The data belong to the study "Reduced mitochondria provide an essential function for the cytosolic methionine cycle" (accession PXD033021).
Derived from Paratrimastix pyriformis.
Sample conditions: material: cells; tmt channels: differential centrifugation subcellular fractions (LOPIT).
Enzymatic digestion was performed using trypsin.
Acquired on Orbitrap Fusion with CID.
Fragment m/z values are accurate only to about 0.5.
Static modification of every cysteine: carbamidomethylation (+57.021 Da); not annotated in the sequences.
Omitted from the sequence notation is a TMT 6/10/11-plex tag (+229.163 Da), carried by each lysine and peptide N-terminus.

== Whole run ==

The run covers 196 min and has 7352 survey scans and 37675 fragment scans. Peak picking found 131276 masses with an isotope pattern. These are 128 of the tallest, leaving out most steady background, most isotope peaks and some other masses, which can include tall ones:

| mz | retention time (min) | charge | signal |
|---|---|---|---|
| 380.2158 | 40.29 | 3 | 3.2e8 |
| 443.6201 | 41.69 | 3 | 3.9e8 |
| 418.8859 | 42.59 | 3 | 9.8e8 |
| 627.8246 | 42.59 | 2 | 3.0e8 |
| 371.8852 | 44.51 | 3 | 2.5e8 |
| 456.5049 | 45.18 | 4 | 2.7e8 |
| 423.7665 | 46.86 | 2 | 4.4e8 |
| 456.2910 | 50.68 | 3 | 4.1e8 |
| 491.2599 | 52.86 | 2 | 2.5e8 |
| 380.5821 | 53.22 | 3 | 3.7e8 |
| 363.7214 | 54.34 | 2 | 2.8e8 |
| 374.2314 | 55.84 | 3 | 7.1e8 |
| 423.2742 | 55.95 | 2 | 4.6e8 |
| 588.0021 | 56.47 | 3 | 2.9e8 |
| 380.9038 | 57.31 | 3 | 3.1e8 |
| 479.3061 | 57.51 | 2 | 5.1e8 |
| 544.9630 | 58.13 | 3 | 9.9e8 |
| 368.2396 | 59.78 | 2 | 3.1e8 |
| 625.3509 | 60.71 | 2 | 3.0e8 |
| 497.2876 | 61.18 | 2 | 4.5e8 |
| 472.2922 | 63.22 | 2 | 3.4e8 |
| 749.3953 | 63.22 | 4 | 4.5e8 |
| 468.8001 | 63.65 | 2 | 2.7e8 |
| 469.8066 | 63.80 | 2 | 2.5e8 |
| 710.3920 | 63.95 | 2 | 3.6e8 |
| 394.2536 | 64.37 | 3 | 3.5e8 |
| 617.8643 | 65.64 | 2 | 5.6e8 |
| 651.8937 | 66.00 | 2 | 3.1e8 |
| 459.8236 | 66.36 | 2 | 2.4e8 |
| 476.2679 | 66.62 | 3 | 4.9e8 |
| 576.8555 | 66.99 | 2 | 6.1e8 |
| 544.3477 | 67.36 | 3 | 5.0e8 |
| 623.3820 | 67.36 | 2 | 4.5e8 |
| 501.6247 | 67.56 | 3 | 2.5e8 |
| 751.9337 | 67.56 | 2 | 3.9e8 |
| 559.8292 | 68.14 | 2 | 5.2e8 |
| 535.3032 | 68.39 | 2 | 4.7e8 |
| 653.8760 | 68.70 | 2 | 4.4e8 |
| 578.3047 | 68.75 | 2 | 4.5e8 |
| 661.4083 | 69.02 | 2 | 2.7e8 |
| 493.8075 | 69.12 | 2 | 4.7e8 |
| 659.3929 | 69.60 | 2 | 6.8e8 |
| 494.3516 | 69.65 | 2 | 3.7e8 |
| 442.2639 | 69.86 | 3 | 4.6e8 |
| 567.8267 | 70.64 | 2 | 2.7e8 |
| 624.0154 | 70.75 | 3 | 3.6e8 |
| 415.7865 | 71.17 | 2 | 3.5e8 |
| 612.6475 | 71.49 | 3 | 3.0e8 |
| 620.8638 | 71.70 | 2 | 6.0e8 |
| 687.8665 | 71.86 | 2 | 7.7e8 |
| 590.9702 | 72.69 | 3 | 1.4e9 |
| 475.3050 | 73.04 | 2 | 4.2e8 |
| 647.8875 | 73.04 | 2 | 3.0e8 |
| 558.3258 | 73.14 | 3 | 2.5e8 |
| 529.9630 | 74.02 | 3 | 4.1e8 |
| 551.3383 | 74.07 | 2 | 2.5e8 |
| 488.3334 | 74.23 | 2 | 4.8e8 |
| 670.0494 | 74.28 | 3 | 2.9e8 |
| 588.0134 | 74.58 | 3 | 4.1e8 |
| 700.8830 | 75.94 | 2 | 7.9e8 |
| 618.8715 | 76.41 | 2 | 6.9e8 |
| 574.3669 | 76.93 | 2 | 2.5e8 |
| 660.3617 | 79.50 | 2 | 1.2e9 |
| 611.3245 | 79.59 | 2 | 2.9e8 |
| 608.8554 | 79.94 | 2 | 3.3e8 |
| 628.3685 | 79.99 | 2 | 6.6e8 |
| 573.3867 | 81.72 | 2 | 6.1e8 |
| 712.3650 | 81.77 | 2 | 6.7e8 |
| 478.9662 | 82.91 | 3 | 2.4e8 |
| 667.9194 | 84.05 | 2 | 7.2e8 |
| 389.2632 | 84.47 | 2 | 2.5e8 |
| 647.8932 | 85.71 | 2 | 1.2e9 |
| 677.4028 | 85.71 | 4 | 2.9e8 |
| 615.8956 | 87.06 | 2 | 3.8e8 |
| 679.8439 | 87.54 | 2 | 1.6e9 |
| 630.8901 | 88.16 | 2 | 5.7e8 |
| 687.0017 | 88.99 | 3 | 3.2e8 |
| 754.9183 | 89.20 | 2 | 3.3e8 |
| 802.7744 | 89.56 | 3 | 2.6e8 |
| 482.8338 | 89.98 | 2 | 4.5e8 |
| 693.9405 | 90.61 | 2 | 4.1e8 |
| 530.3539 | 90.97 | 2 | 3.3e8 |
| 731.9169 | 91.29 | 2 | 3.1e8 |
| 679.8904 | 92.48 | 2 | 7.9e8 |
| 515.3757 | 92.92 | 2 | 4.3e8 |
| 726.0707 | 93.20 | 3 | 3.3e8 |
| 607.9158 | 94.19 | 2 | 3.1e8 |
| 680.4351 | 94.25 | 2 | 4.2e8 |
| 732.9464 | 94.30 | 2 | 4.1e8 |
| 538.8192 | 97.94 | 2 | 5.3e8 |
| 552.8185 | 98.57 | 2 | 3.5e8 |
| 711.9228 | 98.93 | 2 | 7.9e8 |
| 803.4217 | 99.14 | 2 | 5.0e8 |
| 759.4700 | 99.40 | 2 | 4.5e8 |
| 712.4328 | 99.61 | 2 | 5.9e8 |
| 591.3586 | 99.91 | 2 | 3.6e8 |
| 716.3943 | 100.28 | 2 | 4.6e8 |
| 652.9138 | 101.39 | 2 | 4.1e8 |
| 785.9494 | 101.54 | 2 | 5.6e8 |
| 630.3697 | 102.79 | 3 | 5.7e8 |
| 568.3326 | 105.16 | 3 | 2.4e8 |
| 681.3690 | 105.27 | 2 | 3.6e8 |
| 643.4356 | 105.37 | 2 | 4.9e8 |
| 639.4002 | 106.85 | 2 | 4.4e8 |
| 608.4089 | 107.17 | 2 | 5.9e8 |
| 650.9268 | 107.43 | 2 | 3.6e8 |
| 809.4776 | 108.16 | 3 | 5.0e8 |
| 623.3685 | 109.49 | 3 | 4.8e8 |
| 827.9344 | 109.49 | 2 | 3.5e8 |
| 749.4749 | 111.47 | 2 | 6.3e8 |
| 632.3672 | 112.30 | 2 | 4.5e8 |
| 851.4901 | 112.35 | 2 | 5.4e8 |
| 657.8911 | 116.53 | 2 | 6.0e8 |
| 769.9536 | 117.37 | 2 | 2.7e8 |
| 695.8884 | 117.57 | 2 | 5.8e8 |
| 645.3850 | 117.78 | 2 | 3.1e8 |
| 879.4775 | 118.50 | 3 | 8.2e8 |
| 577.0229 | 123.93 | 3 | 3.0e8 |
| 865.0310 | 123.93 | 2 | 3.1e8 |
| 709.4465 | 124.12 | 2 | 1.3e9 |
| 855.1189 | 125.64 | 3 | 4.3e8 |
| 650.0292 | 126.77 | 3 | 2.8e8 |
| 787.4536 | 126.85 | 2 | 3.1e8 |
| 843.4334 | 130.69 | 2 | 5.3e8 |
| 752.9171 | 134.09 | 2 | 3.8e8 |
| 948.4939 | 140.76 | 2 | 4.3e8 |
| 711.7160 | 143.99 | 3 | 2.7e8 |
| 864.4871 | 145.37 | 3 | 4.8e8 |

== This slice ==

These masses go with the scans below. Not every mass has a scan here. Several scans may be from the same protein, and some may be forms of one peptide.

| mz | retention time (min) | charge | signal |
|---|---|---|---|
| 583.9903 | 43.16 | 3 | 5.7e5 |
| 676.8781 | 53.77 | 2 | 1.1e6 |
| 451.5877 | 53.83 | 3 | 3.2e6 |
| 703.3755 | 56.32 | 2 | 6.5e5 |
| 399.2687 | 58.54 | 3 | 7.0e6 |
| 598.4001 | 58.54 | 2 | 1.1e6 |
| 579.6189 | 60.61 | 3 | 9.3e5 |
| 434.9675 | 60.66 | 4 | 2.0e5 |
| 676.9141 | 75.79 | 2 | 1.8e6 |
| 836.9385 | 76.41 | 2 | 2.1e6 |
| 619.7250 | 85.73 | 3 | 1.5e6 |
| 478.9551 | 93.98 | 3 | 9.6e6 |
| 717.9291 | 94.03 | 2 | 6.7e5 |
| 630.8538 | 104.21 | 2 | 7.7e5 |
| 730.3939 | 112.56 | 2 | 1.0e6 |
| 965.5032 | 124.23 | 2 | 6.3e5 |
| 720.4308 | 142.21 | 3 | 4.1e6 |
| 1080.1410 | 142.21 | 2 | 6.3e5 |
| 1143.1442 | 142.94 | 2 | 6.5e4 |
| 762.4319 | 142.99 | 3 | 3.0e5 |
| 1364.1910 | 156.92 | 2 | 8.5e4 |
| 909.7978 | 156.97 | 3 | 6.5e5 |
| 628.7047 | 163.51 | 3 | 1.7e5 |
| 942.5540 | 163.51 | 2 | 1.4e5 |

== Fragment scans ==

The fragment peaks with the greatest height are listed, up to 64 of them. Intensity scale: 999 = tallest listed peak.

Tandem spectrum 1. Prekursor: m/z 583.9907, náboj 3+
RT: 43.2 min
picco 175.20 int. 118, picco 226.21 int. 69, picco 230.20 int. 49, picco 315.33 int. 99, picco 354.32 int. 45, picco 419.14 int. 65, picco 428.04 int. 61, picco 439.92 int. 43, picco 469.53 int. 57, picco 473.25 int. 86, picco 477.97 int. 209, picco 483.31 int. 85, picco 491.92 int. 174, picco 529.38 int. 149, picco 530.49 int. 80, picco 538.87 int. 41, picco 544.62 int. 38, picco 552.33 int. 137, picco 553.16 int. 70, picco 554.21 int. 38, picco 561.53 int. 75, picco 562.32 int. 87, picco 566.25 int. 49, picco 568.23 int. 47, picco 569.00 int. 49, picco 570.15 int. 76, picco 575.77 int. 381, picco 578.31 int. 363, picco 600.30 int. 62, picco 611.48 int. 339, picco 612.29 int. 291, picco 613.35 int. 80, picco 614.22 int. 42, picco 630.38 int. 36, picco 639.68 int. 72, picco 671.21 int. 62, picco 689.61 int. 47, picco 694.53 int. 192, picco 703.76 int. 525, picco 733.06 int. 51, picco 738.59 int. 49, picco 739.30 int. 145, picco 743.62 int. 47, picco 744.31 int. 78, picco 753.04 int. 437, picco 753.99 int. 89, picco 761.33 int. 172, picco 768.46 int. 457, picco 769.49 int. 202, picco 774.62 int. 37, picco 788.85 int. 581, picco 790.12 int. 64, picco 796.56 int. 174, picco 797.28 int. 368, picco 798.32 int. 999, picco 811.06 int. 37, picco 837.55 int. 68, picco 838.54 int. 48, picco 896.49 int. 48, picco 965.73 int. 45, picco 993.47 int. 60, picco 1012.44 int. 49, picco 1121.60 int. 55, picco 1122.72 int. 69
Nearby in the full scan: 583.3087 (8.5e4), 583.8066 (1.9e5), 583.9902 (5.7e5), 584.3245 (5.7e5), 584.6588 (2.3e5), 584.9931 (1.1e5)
Peptide call: GGERPQQPAAPSVAR (prob. 99%)
Source protein: Thioesterase superfamily (PAPYR_768, A0ABQ8UXB0)
Fragment assignments:
* 175.20 = y1
* 315.33 = b4²⁺
* 473.25 = b3
* 491.92 = b7²⁺
* 529.38 = y5
* 552.33 = y11-H2O²⁺
* 561.53 = y11²⁺
* 575.77 = b9²⁺
* 578.31 = prec-H2O³⁺
* 600.30 = y6
* 611.48 = b10²⁺
* 639.68 = y12²⁺
* 694.53 = b12-H2O²⁺
* 703.76 = b12²⁺ or y13²⁺
* 753.04 = b13²⁺
* 768.46 = y8
* 769.49 = y8 13C
* 788.85 = b14²⁺
* 837.55 = b6-NH3
* 896.49 = y9
* 1121.60 = y11

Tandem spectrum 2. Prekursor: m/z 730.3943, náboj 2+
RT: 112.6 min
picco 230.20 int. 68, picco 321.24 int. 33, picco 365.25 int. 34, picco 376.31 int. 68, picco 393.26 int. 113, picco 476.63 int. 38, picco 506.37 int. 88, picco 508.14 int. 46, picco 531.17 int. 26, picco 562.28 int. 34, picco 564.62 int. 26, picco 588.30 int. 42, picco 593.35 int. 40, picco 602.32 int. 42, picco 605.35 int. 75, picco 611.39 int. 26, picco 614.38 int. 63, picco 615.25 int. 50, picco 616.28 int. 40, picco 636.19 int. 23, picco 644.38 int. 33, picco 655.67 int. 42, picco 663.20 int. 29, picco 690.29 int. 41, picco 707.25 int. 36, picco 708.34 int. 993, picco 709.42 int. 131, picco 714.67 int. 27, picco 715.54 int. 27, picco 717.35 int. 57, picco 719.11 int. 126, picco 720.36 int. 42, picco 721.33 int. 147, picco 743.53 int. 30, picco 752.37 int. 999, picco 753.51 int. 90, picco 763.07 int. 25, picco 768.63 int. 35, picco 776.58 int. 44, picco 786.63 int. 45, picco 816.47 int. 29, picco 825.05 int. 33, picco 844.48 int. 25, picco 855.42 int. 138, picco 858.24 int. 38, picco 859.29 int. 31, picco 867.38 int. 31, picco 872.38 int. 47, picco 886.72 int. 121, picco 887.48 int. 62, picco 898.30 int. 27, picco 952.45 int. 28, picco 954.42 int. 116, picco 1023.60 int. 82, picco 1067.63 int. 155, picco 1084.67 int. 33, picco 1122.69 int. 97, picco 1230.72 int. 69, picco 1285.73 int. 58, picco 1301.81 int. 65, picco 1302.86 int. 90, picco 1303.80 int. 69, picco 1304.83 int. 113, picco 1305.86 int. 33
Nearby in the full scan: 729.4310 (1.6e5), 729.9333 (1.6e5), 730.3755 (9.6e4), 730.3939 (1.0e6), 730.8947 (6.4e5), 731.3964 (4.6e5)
Peptide call: YLSDFPAVYR (prob. 99%)
Source protein: Amphiphysin (PAPYR_6733, A0ABQ8UEJ8)
Fragment assignments:
* 321.24 = y2-NH3
* 365.25 = a1
* 393.26 = b1
* 506.37 = b2
* 588.30 = y5-NH3
* 593.35 = b3
* 605.35 = y5
* 708.34 = b4
* 709.42 = b4 13C
* 721.33 = prec-H2O²⁺
* 752.37 = y6
* 753.51 = y6 13C
* 855.42 = b5
* 867.38 = y7
* 952.45 = b6
* 954.42 = y8
* 1023.60 = b7
* 1067.63 = y9
* 1122.69 = b8
* 1285.73 = b9

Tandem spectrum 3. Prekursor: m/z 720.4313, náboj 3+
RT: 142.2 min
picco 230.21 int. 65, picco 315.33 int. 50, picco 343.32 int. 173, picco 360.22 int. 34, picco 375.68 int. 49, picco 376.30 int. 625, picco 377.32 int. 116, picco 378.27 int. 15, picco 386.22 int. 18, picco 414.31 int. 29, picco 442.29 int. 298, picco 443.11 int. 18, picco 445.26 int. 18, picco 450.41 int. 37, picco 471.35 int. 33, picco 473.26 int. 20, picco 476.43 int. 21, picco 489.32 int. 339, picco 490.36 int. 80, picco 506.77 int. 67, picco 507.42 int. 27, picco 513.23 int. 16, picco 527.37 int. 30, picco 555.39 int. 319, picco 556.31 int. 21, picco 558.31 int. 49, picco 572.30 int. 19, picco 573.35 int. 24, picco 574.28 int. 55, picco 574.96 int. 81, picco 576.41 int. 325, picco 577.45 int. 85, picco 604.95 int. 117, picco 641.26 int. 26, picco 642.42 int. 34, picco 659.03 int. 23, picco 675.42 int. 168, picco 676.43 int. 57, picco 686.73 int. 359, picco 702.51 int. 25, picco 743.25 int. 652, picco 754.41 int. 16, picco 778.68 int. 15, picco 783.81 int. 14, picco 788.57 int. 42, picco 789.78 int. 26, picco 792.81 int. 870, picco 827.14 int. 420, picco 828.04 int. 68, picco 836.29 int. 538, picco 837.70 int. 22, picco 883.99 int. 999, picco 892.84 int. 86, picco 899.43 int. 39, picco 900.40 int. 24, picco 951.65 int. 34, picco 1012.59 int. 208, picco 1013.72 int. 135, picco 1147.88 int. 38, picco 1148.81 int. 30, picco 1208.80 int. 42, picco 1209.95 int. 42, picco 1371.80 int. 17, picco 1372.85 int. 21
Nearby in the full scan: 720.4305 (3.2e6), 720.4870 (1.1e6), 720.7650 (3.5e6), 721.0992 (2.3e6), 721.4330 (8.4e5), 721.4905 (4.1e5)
Peptide call: SPVEEQLPVYIVSLK (prob. 99%)
Source protein: ornithine decarboxylase (PAPYR_4809, A0ABQ8UNI4)
Fragment assignments:
* 376.30 = y1
* 377.32 = y1 13C
* 414.31 = b2
* 471.35 = y2-H2O
* 476.43 = y6²⁺
* 489.32 = y2
* 490.36 = y2 13C
* 506.77 = b7²⁺
* 555.39 = b8²⁺
* 558.31 = y3-H2O
* 574.28 = y8²⁺
* 576.41 = y3
* 577.45 = y3 13C
* 604.95 = b9²⁺
* 642.42 = b4
* 675.42 = y4
* 676.43 = y4 13C
* 686.73 = b10²⁺
* 743.25 = b11²⁺
* 788.57 = y5
* 792.81 = b12²⁺
* 827.14 = b13-H2O²⁺
* 836.29 = b13²⁺
* 892.84 = b14²⁺
* 899.43 = b6
* 900.40 = b6 13C
* 951.65 = y6
* 1012.59 = b7
* 1013.72 = b7 13C
* 1147.88 = y8
* 1148.81 = y8 13C
* 1208.80 = b9
* 1371.80 = b10

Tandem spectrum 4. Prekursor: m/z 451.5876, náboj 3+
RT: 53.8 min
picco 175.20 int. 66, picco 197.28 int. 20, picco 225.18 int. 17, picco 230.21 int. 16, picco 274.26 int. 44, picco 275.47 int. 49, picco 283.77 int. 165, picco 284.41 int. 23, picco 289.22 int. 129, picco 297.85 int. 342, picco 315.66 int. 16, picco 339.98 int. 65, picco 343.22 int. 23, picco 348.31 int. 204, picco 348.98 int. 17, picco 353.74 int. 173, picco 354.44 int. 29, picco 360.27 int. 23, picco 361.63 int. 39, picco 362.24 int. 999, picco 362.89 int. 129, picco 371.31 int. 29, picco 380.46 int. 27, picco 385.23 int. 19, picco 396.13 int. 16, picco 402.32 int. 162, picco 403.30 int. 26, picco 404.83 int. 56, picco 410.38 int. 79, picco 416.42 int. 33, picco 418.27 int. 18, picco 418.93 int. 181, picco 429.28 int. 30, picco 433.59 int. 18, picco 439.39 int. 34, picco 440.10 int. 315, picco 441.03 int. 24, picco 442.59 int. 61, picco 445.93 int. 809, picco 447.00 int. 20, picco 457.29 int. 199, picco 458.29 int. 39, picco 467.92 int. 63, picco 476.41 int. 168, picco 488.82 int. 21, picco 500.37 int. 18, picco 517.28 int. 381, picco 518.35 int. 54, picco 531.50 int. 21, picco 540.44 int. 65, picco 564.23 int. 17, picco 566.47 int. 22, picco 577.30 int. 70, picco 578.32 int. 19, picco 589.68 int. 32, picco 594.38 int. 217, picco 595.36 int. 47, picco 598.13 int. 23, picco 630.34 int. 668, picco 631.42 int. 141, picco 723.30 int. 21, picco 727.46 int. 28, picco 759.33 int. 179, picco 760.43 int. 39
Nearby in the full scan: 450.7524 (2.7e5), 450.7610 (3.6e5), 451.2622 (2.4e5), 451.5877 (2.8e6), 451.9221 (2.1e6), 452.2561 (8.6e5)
Peptide call: LNHEIDQVR (prob. 99%)
Source protein: Snare protein YKT6 (PAPYR_4661, A0ABQ8UMY1)
Fragment assignments:
* 175.20 = y1
* 274.26 = y2
* 297.85 = b3²⁺
* 343.22 = b1
* 362.24 = b4²⁺
* 402.32 = y3
* 403.30 = y3 13C
* 418.93 = b5²⁺
* 429.28 = a2
* 445.93 = prec-H2O³⁺
* 457.29 = b2
* 458.29 = b2 13C
* 476.41 = b6²⁺
* 517.28 = y4
* 518.35 = y4 13C
* 540.44 = b7²⁺
* 577.30 = b3-NH3
* 578.32 = b3-NH3 13C
* 594.38 = b3
* 595.36 = b3 13C
* 630.34 = y5
* 631.42 = y5 13C
* 759.33 = y6
* 760.43 = y6 13C

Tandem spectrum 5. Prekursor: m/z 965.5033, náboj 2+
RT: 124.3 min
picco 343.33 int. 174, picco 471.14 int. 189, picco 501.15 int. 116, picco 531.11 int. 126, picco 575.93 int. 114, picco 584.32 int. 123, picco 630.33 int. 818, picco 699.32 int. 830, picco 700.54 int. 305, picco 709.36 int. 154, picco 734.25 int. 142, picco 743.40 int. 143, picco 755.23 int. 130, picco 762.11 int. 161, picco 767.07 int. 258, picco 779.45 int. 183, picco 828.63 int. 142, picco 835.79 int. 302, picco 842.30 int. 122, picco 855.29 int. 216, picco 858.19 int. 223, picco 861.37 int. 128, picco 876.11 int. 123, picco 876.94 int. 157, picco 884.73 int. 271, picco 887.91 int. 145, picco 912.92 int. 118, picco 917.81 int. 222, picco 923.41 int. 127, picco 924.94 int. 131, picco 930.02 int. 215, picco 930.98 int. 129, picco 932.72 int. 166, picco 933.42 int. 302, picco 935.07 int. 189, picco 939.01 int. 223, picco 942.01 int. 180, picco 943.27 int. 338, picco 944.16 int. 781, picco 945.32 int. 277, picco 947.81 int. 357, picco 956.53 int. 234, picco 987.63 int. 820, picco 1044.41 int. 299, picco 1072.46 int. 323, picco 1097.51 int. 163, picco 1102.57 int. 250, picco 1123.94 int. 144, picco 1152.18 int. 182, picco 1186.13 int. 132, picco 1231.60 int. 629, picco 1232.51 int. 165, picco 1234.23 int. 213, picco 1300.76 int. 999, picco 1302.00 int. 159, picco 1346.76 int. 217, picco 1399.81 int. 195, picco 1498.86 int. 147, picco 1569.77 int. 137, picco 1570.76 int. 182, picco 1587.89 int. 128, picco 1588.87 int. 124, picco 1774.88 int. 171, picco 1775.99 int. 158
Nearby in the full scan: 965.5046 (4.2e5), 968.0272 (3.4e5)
Peptide call: LQLDEDELDVVAEGR (prob. 99%)
Source protein: DNA repair protein XRCC1 (PAPYR_3066, A0ABQ8UNQ3)
Fragment assignments:
* 343.33 = b1
* 471.14 = b2
* 531.11 = y5
* 584.32 = b3
* 630.33 = y6
* 699.32 = b4
* 828.63 = b5
* 943.27 = b6
* 956.53 = prec-H2O²⁺
* 987.63 = y9
* 1072.46 = b7
* 1102.57 = y10
* 1231.60 = y11
* 1232.51 = y11 13C
* 1300.76 = b9
* 1346.76 = y12
* 1399.81 = b10
* 1498.86 = b11
* 1569.77 = b12
* 1570.76 = y14-NH3
* 1587.89 = y14
* 1588.87 = y14 13C

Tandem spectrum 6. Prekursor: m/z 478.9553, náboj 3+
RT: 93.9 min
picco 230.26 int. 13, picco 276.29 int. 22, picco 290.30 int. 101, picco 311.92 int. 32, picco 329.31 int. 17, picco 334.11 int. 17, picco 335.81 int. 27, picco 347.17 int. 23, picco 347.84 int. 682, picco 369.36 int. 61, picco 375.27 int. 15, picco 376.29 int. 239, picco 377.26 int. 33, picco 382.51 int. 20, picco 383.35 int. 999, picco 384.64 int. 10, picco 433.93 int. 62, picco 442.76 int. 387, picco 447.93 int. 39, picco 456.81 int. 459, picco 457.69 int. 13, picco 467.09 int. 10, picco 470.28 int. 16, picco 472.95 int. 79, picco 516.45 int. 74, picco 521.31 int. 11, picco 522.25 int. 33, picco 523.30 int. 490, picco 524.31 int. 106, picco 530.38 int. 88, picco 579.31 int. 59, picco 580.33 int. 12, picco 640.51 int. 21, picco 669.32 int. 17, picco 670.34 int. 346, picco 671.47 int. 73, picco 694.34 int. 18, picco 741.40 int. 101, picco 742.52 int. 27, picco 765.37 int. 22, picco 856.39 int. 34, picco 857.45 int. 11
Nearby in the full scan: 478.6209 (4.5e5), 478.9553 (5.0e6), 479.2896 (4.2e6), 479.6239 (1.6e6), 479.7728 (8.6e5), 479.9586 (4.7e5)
Peptide call: VLHDAFFK (prob. 99%)
Source protein: Splicing factor 3B subunit 2 (PAPYR_4413, A0ABQ8UMZ3)
Fragment assignments:
* 290.30 = b3²⁺
* 335.81 = y3²⁺
* 347.84 = b4²⁺
* 376.29 = y1
* 377.26 = y1 13C
* 383.35 = b5²⁺
* 456.81 = b6²⁺
* 472.95 = prec-H2O³⁺
* 523.30 = y2
* 524.31 = y2 13C
* 530.38 = b7²⁺
* 579.31 = b3
* 580.33 = b3 13C
* 670.34 = y3
* 671.47 = y3 13C
* 694.34 = b4
* 741.40 = y4
* 742.52 = y4 13C
* 765.37 = b5
* 856.39 = y5
* 857.45 = y5 13C

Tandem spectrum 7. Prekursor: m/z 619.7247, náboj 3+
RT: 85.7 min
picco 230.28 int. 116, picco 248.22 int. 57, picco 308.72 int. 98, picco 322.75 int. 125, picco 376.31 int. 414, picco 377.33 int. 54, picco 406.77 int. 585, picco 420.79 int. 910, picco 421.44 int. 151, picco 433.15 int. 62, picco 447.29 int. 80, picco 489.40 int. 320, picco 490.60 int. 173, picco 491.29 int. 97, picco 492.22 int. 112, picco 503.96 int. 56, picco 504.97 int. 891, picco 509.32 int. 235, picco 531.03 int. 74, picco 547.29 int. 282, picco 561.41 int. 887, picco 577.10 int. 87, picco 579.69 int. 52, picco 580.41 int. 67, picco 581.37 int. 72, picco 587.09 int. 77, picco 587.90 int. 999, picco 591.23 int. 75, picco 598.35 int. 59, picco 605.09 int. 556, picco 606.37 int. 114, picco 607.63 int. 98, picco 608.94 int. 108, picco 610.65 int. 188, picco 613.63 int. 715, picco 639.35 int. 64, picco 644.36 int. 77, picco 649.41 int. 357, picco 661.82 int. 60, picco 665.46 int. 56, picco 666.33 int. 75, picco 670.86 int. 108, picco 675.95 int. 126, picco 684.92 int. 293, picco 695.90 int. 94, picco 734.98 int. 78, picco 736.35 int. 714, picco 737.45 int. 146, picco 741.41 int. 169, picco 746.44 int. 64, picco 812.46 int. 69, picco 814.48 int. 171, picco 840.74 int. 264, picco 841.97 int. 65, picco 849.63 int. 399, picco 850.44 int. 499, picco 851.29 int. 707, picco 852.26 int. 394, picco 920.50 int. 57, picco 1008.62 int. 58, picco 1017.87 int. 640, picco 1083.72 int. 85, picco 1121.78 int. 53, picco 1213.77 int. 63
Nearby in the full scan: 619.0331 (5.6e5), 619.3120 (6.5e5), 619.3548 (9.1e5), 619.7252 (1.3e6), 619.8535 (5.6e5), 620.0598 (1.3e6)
Peptide call: GKPVPAISCLK (prob. 99%)
Source protein: Bardet-Biedl syndrome 4 protein (PAPYR_7796, A0ABQ8UJ84)
Fragment assignments:
* 322.75 = b2²⁺
* 376.31 = y1
* 377.33 = y1 13C
* 420.79 = b4²⁺
* 489.40 = y2
* 504.97 = b6²⁺
* 509.32 = y7²⁺
* 561.41 = b7²⁺
* 598.35 = y9-H2O²⁺
* 605.09 = b8²⁺
* 607.63 = y9²⁺
* 644.36 = b2
* 649.41 = y3
* 675.95 = b9-H2O²⁺
* 684.92 = b9²⁺
* 736.35 = y4
* 737.45 = y4 13C
* 741.41 = b3 or b10²⁺
* 840.74 = b4
* 849.63 = y5
* 920.50 = y6
* 1008.62 = b6
* 1017.87 = y7
* 1121.78 = b7
* 1213.77 = y9

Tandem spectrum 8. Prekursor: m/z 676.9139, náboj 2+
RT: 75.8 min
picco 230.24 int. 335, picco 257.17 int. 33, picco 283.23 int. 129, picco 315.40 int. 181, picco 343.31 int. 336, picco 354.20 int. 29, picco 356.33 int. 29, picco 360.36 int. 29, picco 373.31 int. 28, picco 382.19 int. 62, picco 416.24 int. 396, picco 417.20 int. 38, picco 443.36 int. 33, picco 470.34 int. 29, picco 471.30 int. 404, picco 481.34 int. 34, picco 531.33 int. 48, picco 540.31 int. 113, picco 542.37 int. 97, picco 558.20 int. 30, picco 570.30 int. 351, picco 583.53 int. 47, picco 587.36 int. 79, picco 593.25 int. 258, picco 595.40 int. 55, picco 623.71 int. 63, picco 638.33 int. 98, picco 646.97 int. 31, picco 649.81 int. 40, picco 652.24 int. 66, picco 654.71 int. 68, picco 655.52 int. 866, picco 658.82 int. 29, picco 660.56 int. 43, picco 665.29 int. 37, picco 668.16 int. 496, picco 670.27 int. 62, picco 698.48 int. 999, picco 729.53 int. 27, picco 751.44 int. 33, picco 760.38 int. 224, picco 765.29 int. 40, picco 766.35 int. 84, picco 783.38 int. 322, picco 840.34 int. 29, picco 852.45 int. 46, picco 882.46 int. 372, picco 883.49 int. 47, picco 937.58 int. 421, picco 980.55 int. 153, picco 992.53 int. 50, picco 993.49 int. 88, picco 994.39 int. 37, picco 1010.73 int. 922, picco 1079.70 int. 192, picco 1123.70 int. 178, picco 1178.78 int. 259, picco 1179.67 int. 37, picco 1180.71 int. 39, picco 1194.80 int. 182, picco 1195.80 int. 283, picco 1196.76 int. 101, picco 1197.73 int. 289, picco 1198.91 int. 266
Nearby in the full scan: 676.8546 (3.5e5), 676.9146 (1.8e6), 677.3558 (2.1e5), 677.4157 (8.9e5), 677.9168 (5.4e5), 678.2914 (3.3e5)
Peptide call: IQVQPGQVVR (prob. 99%)
Source protein: Flagellar associated protein (PAPYR_9293, A0ABQ8U8Q7)
Fragment assignments:
* 257.17 = y2-NH3
* 315.40 = a1
* 343.31 = b1
* 356.33 = y3-NH3
* 373.31 = y3
* 443.36 = a2
* 471.30 = b2
* 542.37 = a3
* 570.30 = b3
* 638.33 = y6-NH3
* 655.52 = y6
* 668.16 = prec-H2O²⁺
* 698.48 = b4
* 766.35 = y7-NH3
* 783.38 = y7
* 852.45 = b6
* 882.46 = y8
* 883.49 = y8 13C
* 980.55 = b7
* 993.49 = y9-NH3
* 994.39 = y9-NH3 13C
* 1010.73 = y9
* 1079.70 = b8
* 1178.78 = b9
* 1179.67 = b9 13C

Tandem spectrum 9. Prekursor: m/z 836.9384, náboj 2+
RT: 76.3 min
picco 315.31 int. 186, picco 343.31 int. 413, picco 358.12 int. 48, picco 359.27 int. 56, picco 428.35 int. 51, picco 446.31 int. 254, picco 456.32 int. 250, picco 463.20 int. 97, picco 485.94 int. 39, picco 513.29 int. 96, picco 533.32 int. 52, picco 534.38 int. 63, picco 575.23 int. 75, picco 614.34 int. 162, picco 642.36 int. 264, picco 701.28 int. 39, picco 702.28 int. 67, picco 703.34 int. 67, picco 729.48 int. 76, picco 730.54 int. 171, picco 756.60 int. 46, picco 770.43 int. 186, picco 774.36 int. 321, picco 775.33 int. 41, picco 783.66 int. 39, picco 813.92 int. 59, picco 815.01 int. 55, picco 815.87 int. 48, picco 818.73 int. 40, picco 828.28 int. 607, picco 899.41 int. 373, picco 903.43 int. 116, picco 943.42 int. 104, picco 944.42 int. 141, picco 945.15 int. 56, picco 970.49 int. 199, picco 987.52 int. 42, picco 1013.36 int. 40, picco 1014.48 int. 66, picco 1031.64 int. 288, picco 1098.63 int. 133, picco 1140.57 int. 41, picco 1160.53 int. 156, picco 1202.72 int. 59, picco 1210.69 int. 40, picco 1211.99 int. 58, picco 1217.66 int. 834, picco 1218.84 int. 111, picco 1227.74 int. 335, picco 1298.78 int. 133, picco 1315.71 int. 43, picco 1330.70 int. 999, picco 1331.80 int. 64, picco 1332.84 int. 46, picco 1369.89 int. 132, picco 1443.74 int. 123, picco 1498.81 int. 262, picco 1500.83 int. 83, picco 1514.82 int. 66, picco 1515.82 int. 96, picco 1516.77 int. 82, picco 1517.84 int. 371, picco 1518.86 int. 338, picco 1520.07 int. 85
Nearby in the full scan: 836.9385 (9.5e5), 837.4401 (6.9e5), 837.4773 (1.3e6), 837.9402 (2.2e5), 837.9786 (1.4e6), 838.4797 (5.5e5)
Peptide call: IIGEQEAQEAAER (prob. 99%)
Source protein: Peptidyl-prolyl cis-trans isomerase 4 (PAPYR_2259, A0ABQ8UPY4)
Fragment assignments:
* 315.31 = a1
* 343.31 = b1
* 358.12 = y3-NH3
* 446.31 = y4
* 456.32 = b2
* 513.29 = b3
* 575.23 = y5
* 614.34 = a4
* 642.36 = b4
* 703.34 = y6
* 756.60 = y7-H2O
* 770.43 = b5
* 774.36 = y7
* 775.33 = y7 13C
* 828.28 = prec-H2O²⁺
* 899.41 = b6
* 903.43 = y8
* 970.49 = b7
* 1014.48 = y9-NH3
* 1031.64 = y9
* 1098.63 = b8
* 1160.53 = y10
* 1210.69 = b9-NH3
* 1217.66 = y11
* 1218.84 = y11 13C
* 1227.74 = b9
* 1298.78 = b10
* 1330.70 = y12
* 1331.80 = y12 13C
* 1369.89 = b11
* 1498.81 = b12

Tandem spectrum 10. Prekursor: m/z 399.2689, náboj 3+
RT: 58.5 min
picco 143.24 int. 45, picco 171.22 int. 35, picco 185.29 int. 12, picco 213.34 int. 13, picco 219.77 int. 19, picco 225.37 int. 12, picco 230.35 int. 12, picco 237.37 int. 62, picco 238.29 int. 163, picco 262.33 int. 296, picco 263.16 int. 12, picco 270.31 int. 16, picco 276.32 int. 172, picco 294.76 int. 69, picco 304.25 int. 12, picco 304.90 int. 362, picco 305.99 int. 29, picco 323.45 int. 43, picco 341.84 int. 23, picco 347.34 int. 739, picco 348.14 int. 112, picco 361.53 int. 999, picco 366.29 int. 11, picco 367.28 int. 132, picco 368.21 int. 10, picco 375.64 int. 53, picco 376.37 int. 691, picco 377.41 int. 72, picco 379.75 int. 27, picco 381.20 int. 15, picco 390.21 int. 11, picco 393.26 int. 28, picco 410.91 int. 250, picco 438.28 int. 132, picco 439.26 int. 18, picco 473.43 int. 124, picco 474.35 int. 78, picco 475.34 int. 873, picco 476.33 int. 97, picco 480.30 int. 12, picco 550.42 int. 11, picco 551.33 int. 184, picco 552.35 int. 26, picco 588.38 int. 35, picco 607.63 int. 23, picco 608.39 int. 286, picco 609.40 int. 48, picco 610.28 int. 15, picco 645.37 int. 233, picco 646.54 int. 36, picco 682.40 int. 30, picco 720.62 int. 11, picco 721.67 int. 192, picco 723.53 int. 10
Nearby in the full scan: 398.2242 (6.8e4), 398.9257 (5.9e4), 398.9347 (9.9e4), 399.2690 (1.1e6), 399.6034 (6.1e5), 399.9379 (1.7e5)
Peptide call: HAIGIVK (prob. 99%)
Source protein: ornithine decarboxylase (PAPYR_4809, A0ABQ8UNI4)
Fragment assignments:
* 238.29 = y2²⁺
* 276.32 = b3²⁺
* 294.76 = y3²⁺
* 304.90 = b4²⁺
* 323.45 = y4²⁺
* 361.53 = b5²⁺
* 367.28 = b1
* 368.21 = b1 13C
* 376.37 = y1
* 377.41 = y1 13C
* 379.75 = y5²⁺
* 410.91 = b6²⁺
* 438.28 = b2
* 439.26 = b2 13C
* 475.34 = y2
* 476.33 = y2 13C
* 551.33 = b3
* 552.35 = b3 13C
* 588.38 = y3
* 608.39 = b4
* 609.40 = b4 13C
* 645.37 = y4
* 646.54 = y4 13C

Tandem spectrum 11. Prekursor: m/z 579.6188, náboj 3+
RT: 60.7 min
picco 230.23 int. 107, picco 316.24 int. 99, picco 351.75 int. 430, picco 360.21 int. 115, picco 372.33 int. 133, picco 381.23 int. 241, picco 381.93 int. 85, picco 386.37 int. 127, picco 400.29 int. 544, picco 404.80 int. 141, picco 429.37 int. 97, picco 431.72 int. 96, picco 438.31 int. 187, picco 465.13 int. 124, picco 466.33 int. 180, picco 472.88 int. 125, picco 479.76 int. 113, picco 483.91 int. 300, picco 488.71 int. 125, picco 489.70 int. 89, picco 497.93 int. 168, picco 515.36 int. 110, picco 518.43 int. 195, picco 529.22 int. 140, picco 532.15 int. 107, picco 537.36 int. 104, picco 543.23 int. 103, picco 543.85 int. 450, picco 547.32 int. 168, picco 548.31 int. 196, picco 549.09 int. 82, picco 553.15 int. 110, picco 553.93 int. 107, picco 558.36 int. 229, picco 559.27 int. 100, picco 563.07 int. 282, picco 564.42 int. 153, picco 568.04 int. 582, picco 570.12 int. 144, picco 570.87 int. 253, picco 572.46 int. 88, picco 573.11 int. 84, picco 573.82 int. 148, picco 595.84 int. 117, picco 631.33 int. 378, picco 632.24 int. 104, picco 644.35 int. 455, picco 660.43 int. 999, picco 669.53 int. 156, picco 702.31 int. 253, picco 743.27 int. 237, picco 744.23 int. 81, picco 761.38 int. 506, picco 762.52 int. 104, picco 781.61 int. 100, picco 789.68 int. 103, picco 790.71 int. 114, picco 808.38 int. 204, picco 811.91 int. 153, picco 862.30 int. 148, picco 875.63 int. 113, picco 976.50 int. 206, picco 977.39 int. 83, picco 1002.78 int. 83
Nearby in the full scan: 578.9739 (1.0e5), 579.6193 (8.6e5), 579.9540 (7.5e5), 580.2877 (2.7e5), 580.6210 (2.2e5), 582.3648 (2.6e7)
Peptide call: CAAVACNPTYPQR (prob. 99%)
Source protein: Snare protein YKT6 (PAPYR_4661, A0ABQ8UMY1)
Fragment assignments:
* 351.75 = b5²⁺
* 381.23 = y6²⁺
* 400.29 = y3
* 431.72 = b6²⁺
* 438.31 = y7²⁺
* 488.71 = b7²⁺
* 518.43 = y8²⁺
* 532.15 = b3
* 537.36 = b8²⁺
* 573.82 = prec-H2O³⁺
* 631.33 = b4
* 632.24 = b4 13C
* 660.43 = b10-H2O²⁺
* 669.53 = b10²⁺
* 702.31 = b5
* 761.38 = y6
* 762.52 = y6 13C
* 862.30 = b6
* 976.50 = b7
* 977.39 = b7 13C

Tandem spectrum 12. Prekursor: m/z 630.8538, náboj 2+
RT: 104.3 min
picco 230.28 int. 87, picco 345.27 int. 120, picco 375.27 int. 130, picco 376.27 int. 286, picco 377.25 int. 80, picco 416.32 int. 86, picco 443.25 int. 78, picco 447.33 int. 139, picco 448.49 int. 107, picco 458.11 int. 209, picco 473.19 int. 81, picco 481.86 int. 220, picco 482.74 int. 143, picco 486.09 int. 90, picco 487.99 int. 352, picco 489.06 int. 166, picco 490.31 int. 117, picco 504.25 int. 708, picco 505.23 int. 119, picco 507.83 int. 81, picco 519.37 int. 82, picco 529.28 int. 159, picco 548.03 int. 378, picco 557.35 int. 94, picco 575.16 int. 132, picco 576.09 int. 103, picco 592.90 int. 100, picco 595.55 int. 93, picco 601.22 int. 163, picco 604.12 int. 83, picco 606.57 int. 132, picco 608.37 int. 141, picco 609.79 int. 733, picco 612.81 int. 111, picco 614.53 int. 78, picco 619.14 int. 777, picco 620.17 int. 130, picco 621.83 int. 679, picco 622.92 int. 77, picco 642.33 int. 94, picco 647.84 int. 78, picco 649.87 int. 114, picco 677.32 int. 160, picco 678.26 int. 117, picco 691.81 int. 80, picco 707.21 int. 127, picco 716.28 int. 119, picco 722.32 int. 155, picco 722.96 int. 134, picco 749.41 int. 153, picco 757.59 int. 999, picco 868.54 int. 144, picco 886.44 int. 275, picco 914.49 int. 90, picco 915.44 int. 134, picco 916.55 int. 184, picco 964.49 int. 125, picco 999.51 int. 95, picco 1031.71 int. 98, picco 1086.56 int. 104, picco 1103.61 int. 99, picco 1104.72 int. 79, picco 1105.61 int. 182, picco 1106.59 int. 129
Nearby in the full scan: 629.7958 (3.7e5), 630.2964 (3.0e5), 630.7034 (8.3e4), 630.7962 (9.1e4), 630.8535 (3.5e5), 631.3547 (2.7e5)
Peptide call: DALLDELSR (prob. 99%)
Source protein: Uncharacterized protein (PAPYR_1337, A0ABQ8UUP0)
Fragment assignments:
* 345.27 = b1
* 375.27 = y3
* 416.32 = b2
* 504.25 = y4
* 505.23 = y4 13C
* 529.28 = b3
* 601.22 = y5-H2O
* 614.53 = a4
* 619.14 = y5
* 620.17 = y5 13C
* 621.83 = prec-H2O²⁺
* 642.33 = b4
* 757.59 = b5
* 886.44 = b6
* 916.55 = y8
* 999.51 = b7
* 1086.56 = b8

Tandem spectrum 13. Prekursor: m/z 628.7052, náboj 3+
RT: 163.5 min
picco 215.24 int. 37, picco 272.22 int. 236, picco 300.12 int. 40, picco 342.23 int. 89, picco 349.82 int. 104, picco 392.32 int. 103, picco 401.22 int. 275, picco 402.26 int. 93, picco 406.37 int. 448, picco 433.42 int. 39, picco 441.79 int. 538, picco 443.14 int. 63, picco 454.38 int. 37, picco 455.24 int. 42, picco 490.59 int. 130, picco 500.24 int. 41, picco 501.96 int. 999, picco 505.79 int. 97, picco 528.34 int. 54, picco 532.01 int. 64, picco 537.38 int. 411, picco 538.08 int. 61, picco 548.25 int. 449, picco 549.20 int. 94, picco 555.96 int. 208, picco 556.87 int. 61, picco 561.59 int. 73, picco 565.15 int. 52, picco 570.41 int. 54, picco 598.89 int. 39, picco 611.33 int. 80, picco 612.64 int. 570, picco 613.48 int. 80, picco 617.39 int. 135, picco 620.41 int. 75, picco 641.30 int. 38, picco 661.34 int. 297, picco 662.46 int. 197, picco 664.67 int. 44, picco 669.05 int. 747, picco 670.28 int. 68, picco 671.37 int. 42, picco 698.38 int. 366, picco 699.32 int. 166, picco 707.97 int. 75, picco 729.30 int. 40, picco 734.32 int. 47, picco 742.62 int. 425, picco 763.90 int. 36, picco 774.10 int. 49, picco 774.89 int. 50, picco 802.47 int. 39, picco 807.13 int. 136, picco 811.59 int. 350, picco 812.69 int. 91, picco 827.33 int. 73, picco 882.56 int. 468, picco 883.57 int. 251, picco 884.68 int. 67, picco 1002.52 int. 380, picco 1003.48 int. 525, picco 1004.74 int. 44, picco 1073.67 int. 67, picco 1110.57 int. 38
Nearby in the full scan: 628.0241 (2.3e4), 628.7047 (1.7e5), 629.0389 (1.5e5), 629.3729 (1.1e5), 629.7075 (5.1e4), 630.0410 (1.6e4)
Peptide call: LQGLGIAPMLIFEPR (prob. 99%)
Source protein: Flagellar associated protein (PAPYR_9293, A0ABQ8U8Q7)
Fragment assignments:
* 272.22 = y2
* 349.82 = b5²⁺
* 401.22 = y3
* 402.26 = y3 13C
* 406.37 = b6²⁺
* 441.79 = b7²⁺
* 490.59 = b8²⁺
* 500.24 = a3
* 501.96 = y8²⁺
* 528.34 = b3
* 537.38 = y9²⁺
* 548.25 = y4
* 549.20 = y4 13C
* 555.96 = b9²⁺
* 612.64 = b10²⁺
* 641.30 = b4
* 661.34 = y5
* 669.05 = b11²⁺
* 698.38 = b5
* 699.32 = b5 13C
* 742.62 = b12²⁺
* 807.13 = b13²⁺
* 811.59 = b6
* 812.69 = b6 13C
* 882.56 = b7
* 883.57 = b7 13C
* 1002.52 = y8
* 1073.67 = y9
* 1110.57 = b9

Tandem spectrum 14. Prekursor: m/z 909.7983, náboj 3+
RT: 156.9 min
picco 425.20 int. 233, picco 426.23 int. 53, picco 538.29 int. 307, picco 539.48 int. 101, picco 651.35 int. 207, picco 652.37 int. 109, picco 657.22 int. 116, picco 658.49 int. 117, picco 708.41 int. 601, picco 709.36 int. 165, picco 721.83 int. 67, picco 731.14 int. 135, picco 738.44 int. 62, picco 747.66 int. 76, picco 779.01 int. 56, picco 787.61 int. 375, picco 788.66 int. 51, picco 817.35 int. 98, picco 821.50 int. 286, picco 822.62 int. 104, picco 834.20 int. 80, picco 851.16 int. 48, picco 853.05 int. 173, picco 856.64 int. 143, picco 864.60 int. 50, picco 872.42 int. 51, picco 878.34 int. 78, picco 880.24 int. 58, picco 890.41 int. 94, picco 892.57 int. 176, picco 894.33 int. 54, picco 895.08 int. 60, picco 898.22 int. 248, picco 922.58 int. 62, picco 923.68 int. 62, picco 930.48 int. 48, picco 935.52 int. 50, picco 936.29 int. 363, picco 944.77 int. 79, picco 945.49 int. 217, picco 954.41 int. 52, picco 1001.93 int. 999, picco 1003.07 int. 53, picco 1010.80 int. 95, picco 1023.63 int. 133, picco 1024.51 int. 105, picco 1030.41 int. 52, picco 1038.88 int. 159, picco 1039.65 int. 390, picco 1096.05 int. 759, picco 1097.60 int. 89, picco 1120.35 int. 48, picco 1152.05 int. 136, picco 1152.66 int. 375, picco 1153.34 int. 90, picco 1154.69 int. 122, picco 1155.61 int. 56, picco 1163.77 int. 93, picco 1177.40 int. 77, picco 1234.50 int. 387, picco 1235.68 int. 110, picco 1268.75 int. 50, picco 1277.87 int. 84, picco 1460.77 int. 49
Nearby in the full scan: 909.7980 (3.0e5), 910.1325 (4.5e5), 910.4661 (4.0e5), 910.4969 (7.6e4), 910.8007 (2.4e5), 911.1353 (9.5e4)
Peptide call: EALDYSPDNPELMTTIGILYSR (prob. 99%)
Source protein: Bardet-Biedl syndrome 4 protein (PAPYR_7796, A0ABQ8UJ84)
Fragment assignments:
* 425.20 = y3
* 426.23 = y3 13C
* 538.29 = y4
* 539.48 = y4 13C
* 651.35 = y5
* 652.37 = y5 13C
* 658.49 = b4
* 708.41 = y6
* 709.36 = y6 13C
* 721.83 = b11-H2O²⁺
* 731.14 = b11²⁺
* 738.44 = y13-H2O²⁺
* 747.66 = y13²⁺
* 787.61 = b12²⁺
* 821.50 = y7
* 822.62 = y7 13C
* 853.05 = b13²⁺ or y15-H2O²⁺
* 890.41 = b6-H2O
* 894.33 = b14-H2O²⁺
* 922.58 = y8
* 1010.80 = b16²⁺
* 1023.63 = y9
* 1024.51 = y9 13C
* 1038.88 = b17²⁺
* 1096.05 = b18²⁺
* 1152.05 = b19²⁺
* 1154.69 = y10
* 1155.61 = y10 13C
* 1234.50 = b9
* 1235.68 = b9 13C
* 1460.77 = b11

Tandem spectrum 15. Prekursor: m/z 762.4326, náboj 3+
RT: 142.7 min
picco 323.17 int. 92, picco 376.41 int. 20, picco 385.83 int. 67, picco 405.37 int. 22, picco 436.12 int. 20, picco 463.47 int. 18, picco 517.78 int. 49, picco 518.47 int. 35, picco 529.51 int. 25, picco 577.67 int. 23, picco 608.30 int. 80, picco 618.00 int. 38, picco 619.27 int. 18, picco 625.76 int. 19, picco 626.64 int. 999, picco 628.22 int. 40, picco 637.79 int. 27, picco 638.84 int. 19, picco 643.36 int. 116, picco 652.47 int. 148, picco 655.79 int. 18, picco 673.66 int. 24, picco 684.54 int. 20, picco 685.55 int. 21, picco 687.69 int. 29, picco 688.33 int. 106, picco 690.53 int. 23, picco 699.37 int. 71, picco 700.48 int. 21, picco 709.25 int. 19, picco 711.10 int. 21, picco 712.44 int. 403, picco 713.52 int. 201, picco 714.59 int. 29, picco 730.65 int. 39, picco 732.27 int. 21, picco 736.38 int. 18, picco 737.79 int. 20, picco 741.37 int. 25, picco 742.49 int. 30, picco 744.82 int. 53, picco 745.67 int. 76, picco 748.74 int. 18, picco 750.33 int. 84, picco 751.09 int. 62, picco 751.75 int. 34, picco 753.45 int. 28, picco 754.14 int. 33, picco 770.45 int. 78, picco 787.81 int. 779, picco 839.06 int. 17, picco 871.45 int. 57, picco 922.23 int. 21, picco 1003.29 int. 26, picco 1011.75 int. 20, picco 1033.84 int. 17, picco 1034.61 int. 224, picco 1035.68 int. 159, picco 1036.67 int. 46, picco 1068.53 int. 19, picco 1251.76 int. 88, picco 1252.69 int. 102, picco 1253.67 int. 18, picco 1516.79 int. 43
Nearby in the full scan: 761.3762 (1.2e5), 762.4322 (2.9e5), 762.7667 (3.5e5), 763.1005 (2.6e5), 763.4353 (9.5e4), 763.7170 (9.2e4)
Peptide call: QALGIPPGAPPPWLINMQR (prob. 90%)
Source protein: Splicing factor 3B subunit 2 (PAPYR_4413, A0ABQ8UMZ3)
Fragment assignments:
* 517.78 = b9²⁺
* 529.51 = y8²⁺
* 577.67 = y9²⁺
* 626.64 = y10²⁺
* 643.36 = y5-H2O
* 690.53 = y12²⁺
* 712.44 = b5
* 713.52 = b5 13C
* 787.81 = y14²⁺
* 1034.61 = b9
* 1035.68 = b9 13C
* 1251.76 = y10

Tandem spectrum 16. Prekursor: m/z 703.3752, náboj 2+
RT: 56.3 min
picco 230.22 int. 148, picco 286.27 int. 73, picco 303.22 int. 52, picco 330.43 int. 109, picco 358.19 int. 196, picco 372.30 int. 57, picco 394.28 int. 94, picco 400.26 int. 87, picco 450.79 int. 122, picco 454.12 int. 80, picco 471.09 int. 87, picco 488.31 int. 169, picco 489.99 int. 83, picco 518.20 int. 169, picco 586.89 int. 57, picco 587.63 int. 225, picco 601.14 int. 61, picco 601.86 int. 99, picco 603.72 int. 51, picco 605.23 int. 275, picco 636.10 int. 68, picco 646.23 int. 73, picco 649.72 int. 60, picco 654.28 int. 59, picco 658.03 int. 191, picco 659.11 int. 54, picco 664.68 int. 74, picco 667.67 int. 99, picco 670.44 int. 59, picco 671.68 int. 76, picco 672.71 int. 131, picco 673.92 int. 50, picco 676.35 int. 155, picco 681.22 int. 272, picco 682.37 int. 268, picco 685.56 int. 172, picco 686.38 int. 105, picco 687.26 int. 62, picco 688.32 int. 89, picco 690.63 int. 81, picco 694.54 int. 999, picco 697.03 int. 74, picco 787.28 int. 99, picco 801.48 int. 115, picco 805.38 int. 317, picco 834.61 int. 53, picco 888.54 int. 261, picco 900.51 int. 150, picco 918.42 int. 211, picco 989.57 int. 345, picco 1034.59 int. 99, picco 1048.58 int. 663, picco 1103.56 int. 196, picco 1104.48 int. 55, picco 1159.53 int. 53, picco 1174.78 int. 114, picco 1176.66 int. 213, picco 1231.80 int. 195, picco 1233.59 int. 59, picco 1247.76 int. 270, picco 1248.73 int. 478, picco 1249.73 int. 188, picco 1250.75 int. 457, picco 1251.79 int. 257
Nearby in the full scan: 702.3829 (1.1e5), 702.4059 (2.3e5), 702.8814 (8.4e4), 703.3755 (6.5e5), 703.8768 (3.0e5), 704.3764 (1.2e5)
Peptide call: QCSVTLANAGR (prob. 99%)
Source protein: Flagellar associated protein (PAPYR_9293, A0ABQ8U8Q7)
Fragment assignments:
* 286.27 = y3-NH3
* 303.22 = y3
* 358.19 = b1
* 400.26 = y4-NH3
* 488.31 = y5
* 518.20 = b2
* 601.14 = y6
* 605.23 = b3
* 676.35 = a4
* 694.54 = prec-H2O²⁺
* 787.28 = b5-H2O
* 801.48 = y8
* 805.38 = b5
* 888.54 = y9
* 900.51 = b6-H2O
* 918.42 = b6
* 989.57 = b7
* 1048.58 = y10
* 1103.56 = b8
* 1104.48 = b8 13C
* 1174.78 = b9
* 1231.80 = b10

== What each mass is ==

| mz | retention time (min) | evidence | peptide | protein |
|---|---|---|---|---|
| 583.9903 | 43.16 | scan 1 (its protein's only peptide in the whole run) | GGERPQQPAAPSVAR | Thioesterase superfamily (A0ABQ8UXB0) (rests on one peptide) |
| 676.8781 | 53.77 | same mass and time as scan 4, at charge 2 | LNHEIDQVR | Snare protein YKT6 (A0ABQ8UMY1) |
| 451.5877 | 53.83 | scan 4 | LNHEIDQVR | Snare protein YKT6 (A0ABQ8UMY1) |
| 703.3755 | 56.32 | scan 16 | QCSVTLANAGR | Flagellar associated protein (A0ABQ8U8Q7) |
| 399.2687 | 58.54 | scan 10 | HAIGIVK | ornithine decarboxylase (A0ABQ8UNI4) |
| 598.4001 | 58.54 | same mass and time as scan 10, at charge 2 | HAIGIVK | ornithine decarboxylase (A0ABQ8UNI4) |
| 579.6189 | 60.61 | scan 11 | CAAVACNPTYPQR | Snare protein YKT6 (A0ABQ8UMY1) |
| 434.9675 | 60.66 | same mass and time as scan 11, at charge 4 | CAAVACNPTYPQR | Snare protein YKT6 (A0ABQ8UMY1) |
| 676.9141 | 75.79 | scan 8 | IQVQPGQVVR | Flagellar associated protein (A0ABQ8U8Q7) |
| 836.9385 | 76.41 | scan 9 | IIGEQEAQEAAER | Peptidyl-prolyl cis-trans isomerase 4 (A0ABQ8UPY4) |
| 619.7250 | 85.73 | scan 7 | GKPVPAISCLK | Bardet-Biedl syndrome 4 protein (A0ABQ8UJ84) |
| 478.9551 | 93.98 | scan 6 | VLHDAFFK | Splicing factor 3B subunit 2 (A0ABQ8UMZ3) |
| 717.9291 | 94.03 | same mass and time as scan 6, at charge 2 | VLHDAFFK | Splicing factor 3B subunit 2 (A0ABQ8UMZ3) |
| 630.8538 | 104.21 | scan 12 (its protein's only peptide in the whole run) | DALLDELSR | Uncharacterized protein (A0ABQ8UUP0) (rests on one peptide) |
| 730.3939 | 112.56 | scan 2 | YLSDFPAVYR | Amphiphysin (A0ABQ8UEJ8) |
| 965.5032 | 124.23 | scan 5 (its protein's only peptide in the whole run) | LQLDEDELDVVAEGR | DNA repair protein XRCC1 (A0ABQ8UNQ3) (rests on one peptide) |
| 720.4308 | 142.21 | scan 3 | SPVEEQLPVYIVSLK | ornithine decarboxylase (A0ABQ8UNI4) |
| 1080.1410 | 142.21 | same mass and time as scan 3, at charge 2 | SPVEEQLPVYIVSLK | ornithine decarboxylase (A0ABQ8UNI4) |
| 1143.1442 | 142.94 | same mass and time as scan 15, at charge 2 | QALGIPPGAPPPWLINMQR | Splicing factor 3B subunit 2 (A0ABQ8UMZ3) |
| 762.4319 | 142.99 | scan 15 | QALGIPPGAPPPWLINMQR | Splicing factor 3B subunit 2 (A0ABQ8UMZ3) |
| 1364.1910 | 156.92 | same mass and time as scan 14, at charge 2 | EALDYSPDNPELMTTIGILYSR | Bardet-Biedl syndrome 4 protein (A0ABQ8UJ84) |
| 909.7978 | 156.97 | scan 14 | EALDYSPDNPELMTTIGILYSR | Bardet-Biedl syndrome 4 protein (A0ABQ8UJ84) |
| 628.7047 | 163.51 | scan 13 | LQGLGIAPMLIFEPR | Flagellar associated protein (A0ABQ8U8Q7) |
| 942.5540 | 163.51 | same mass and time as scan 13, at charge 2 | LQGLGIAPMLIFEPR | Flagellar associated protein (A0ABQ8U8Q7) |

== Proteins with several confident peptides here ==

- Scans 3 and 10: 2 peptides of ornithine decarboxylase (PAPYR_4809, A0ABQ8UNI4). These scans cover residues 8-22 and 190-196 of its 384 residues.
- Scans 4 and 11: 2 peptides of Snare protein YKT6 (PAPYR_4661, A0ABQ8UMY1). These scans cover residues 105-117 and 153-161 of its 209 residues.
- Scans 6 and 15: 2 peptides of Splicing factor 3B subunit 2 (PAPYR_4413, A0ABQ8UMZ3). These scans cover residues 220-227 and 315-333 of its 666 residues.
- Scans 7 and 14: 2 peptides of Bardet-Biedl syndrome 4 protein (PAPYR_7796, A0ABQ8UJ84). These scans cover residues 182-203 and 273-283 of its 429 residues.
- Scans 8, 13 and 16: 3 peptides of Flagellar associated protein (PAPYR_9293, A0ABQ8U8Q7). These scans cover residues 134-144, 494-503 and 648-662 of its 921 residues.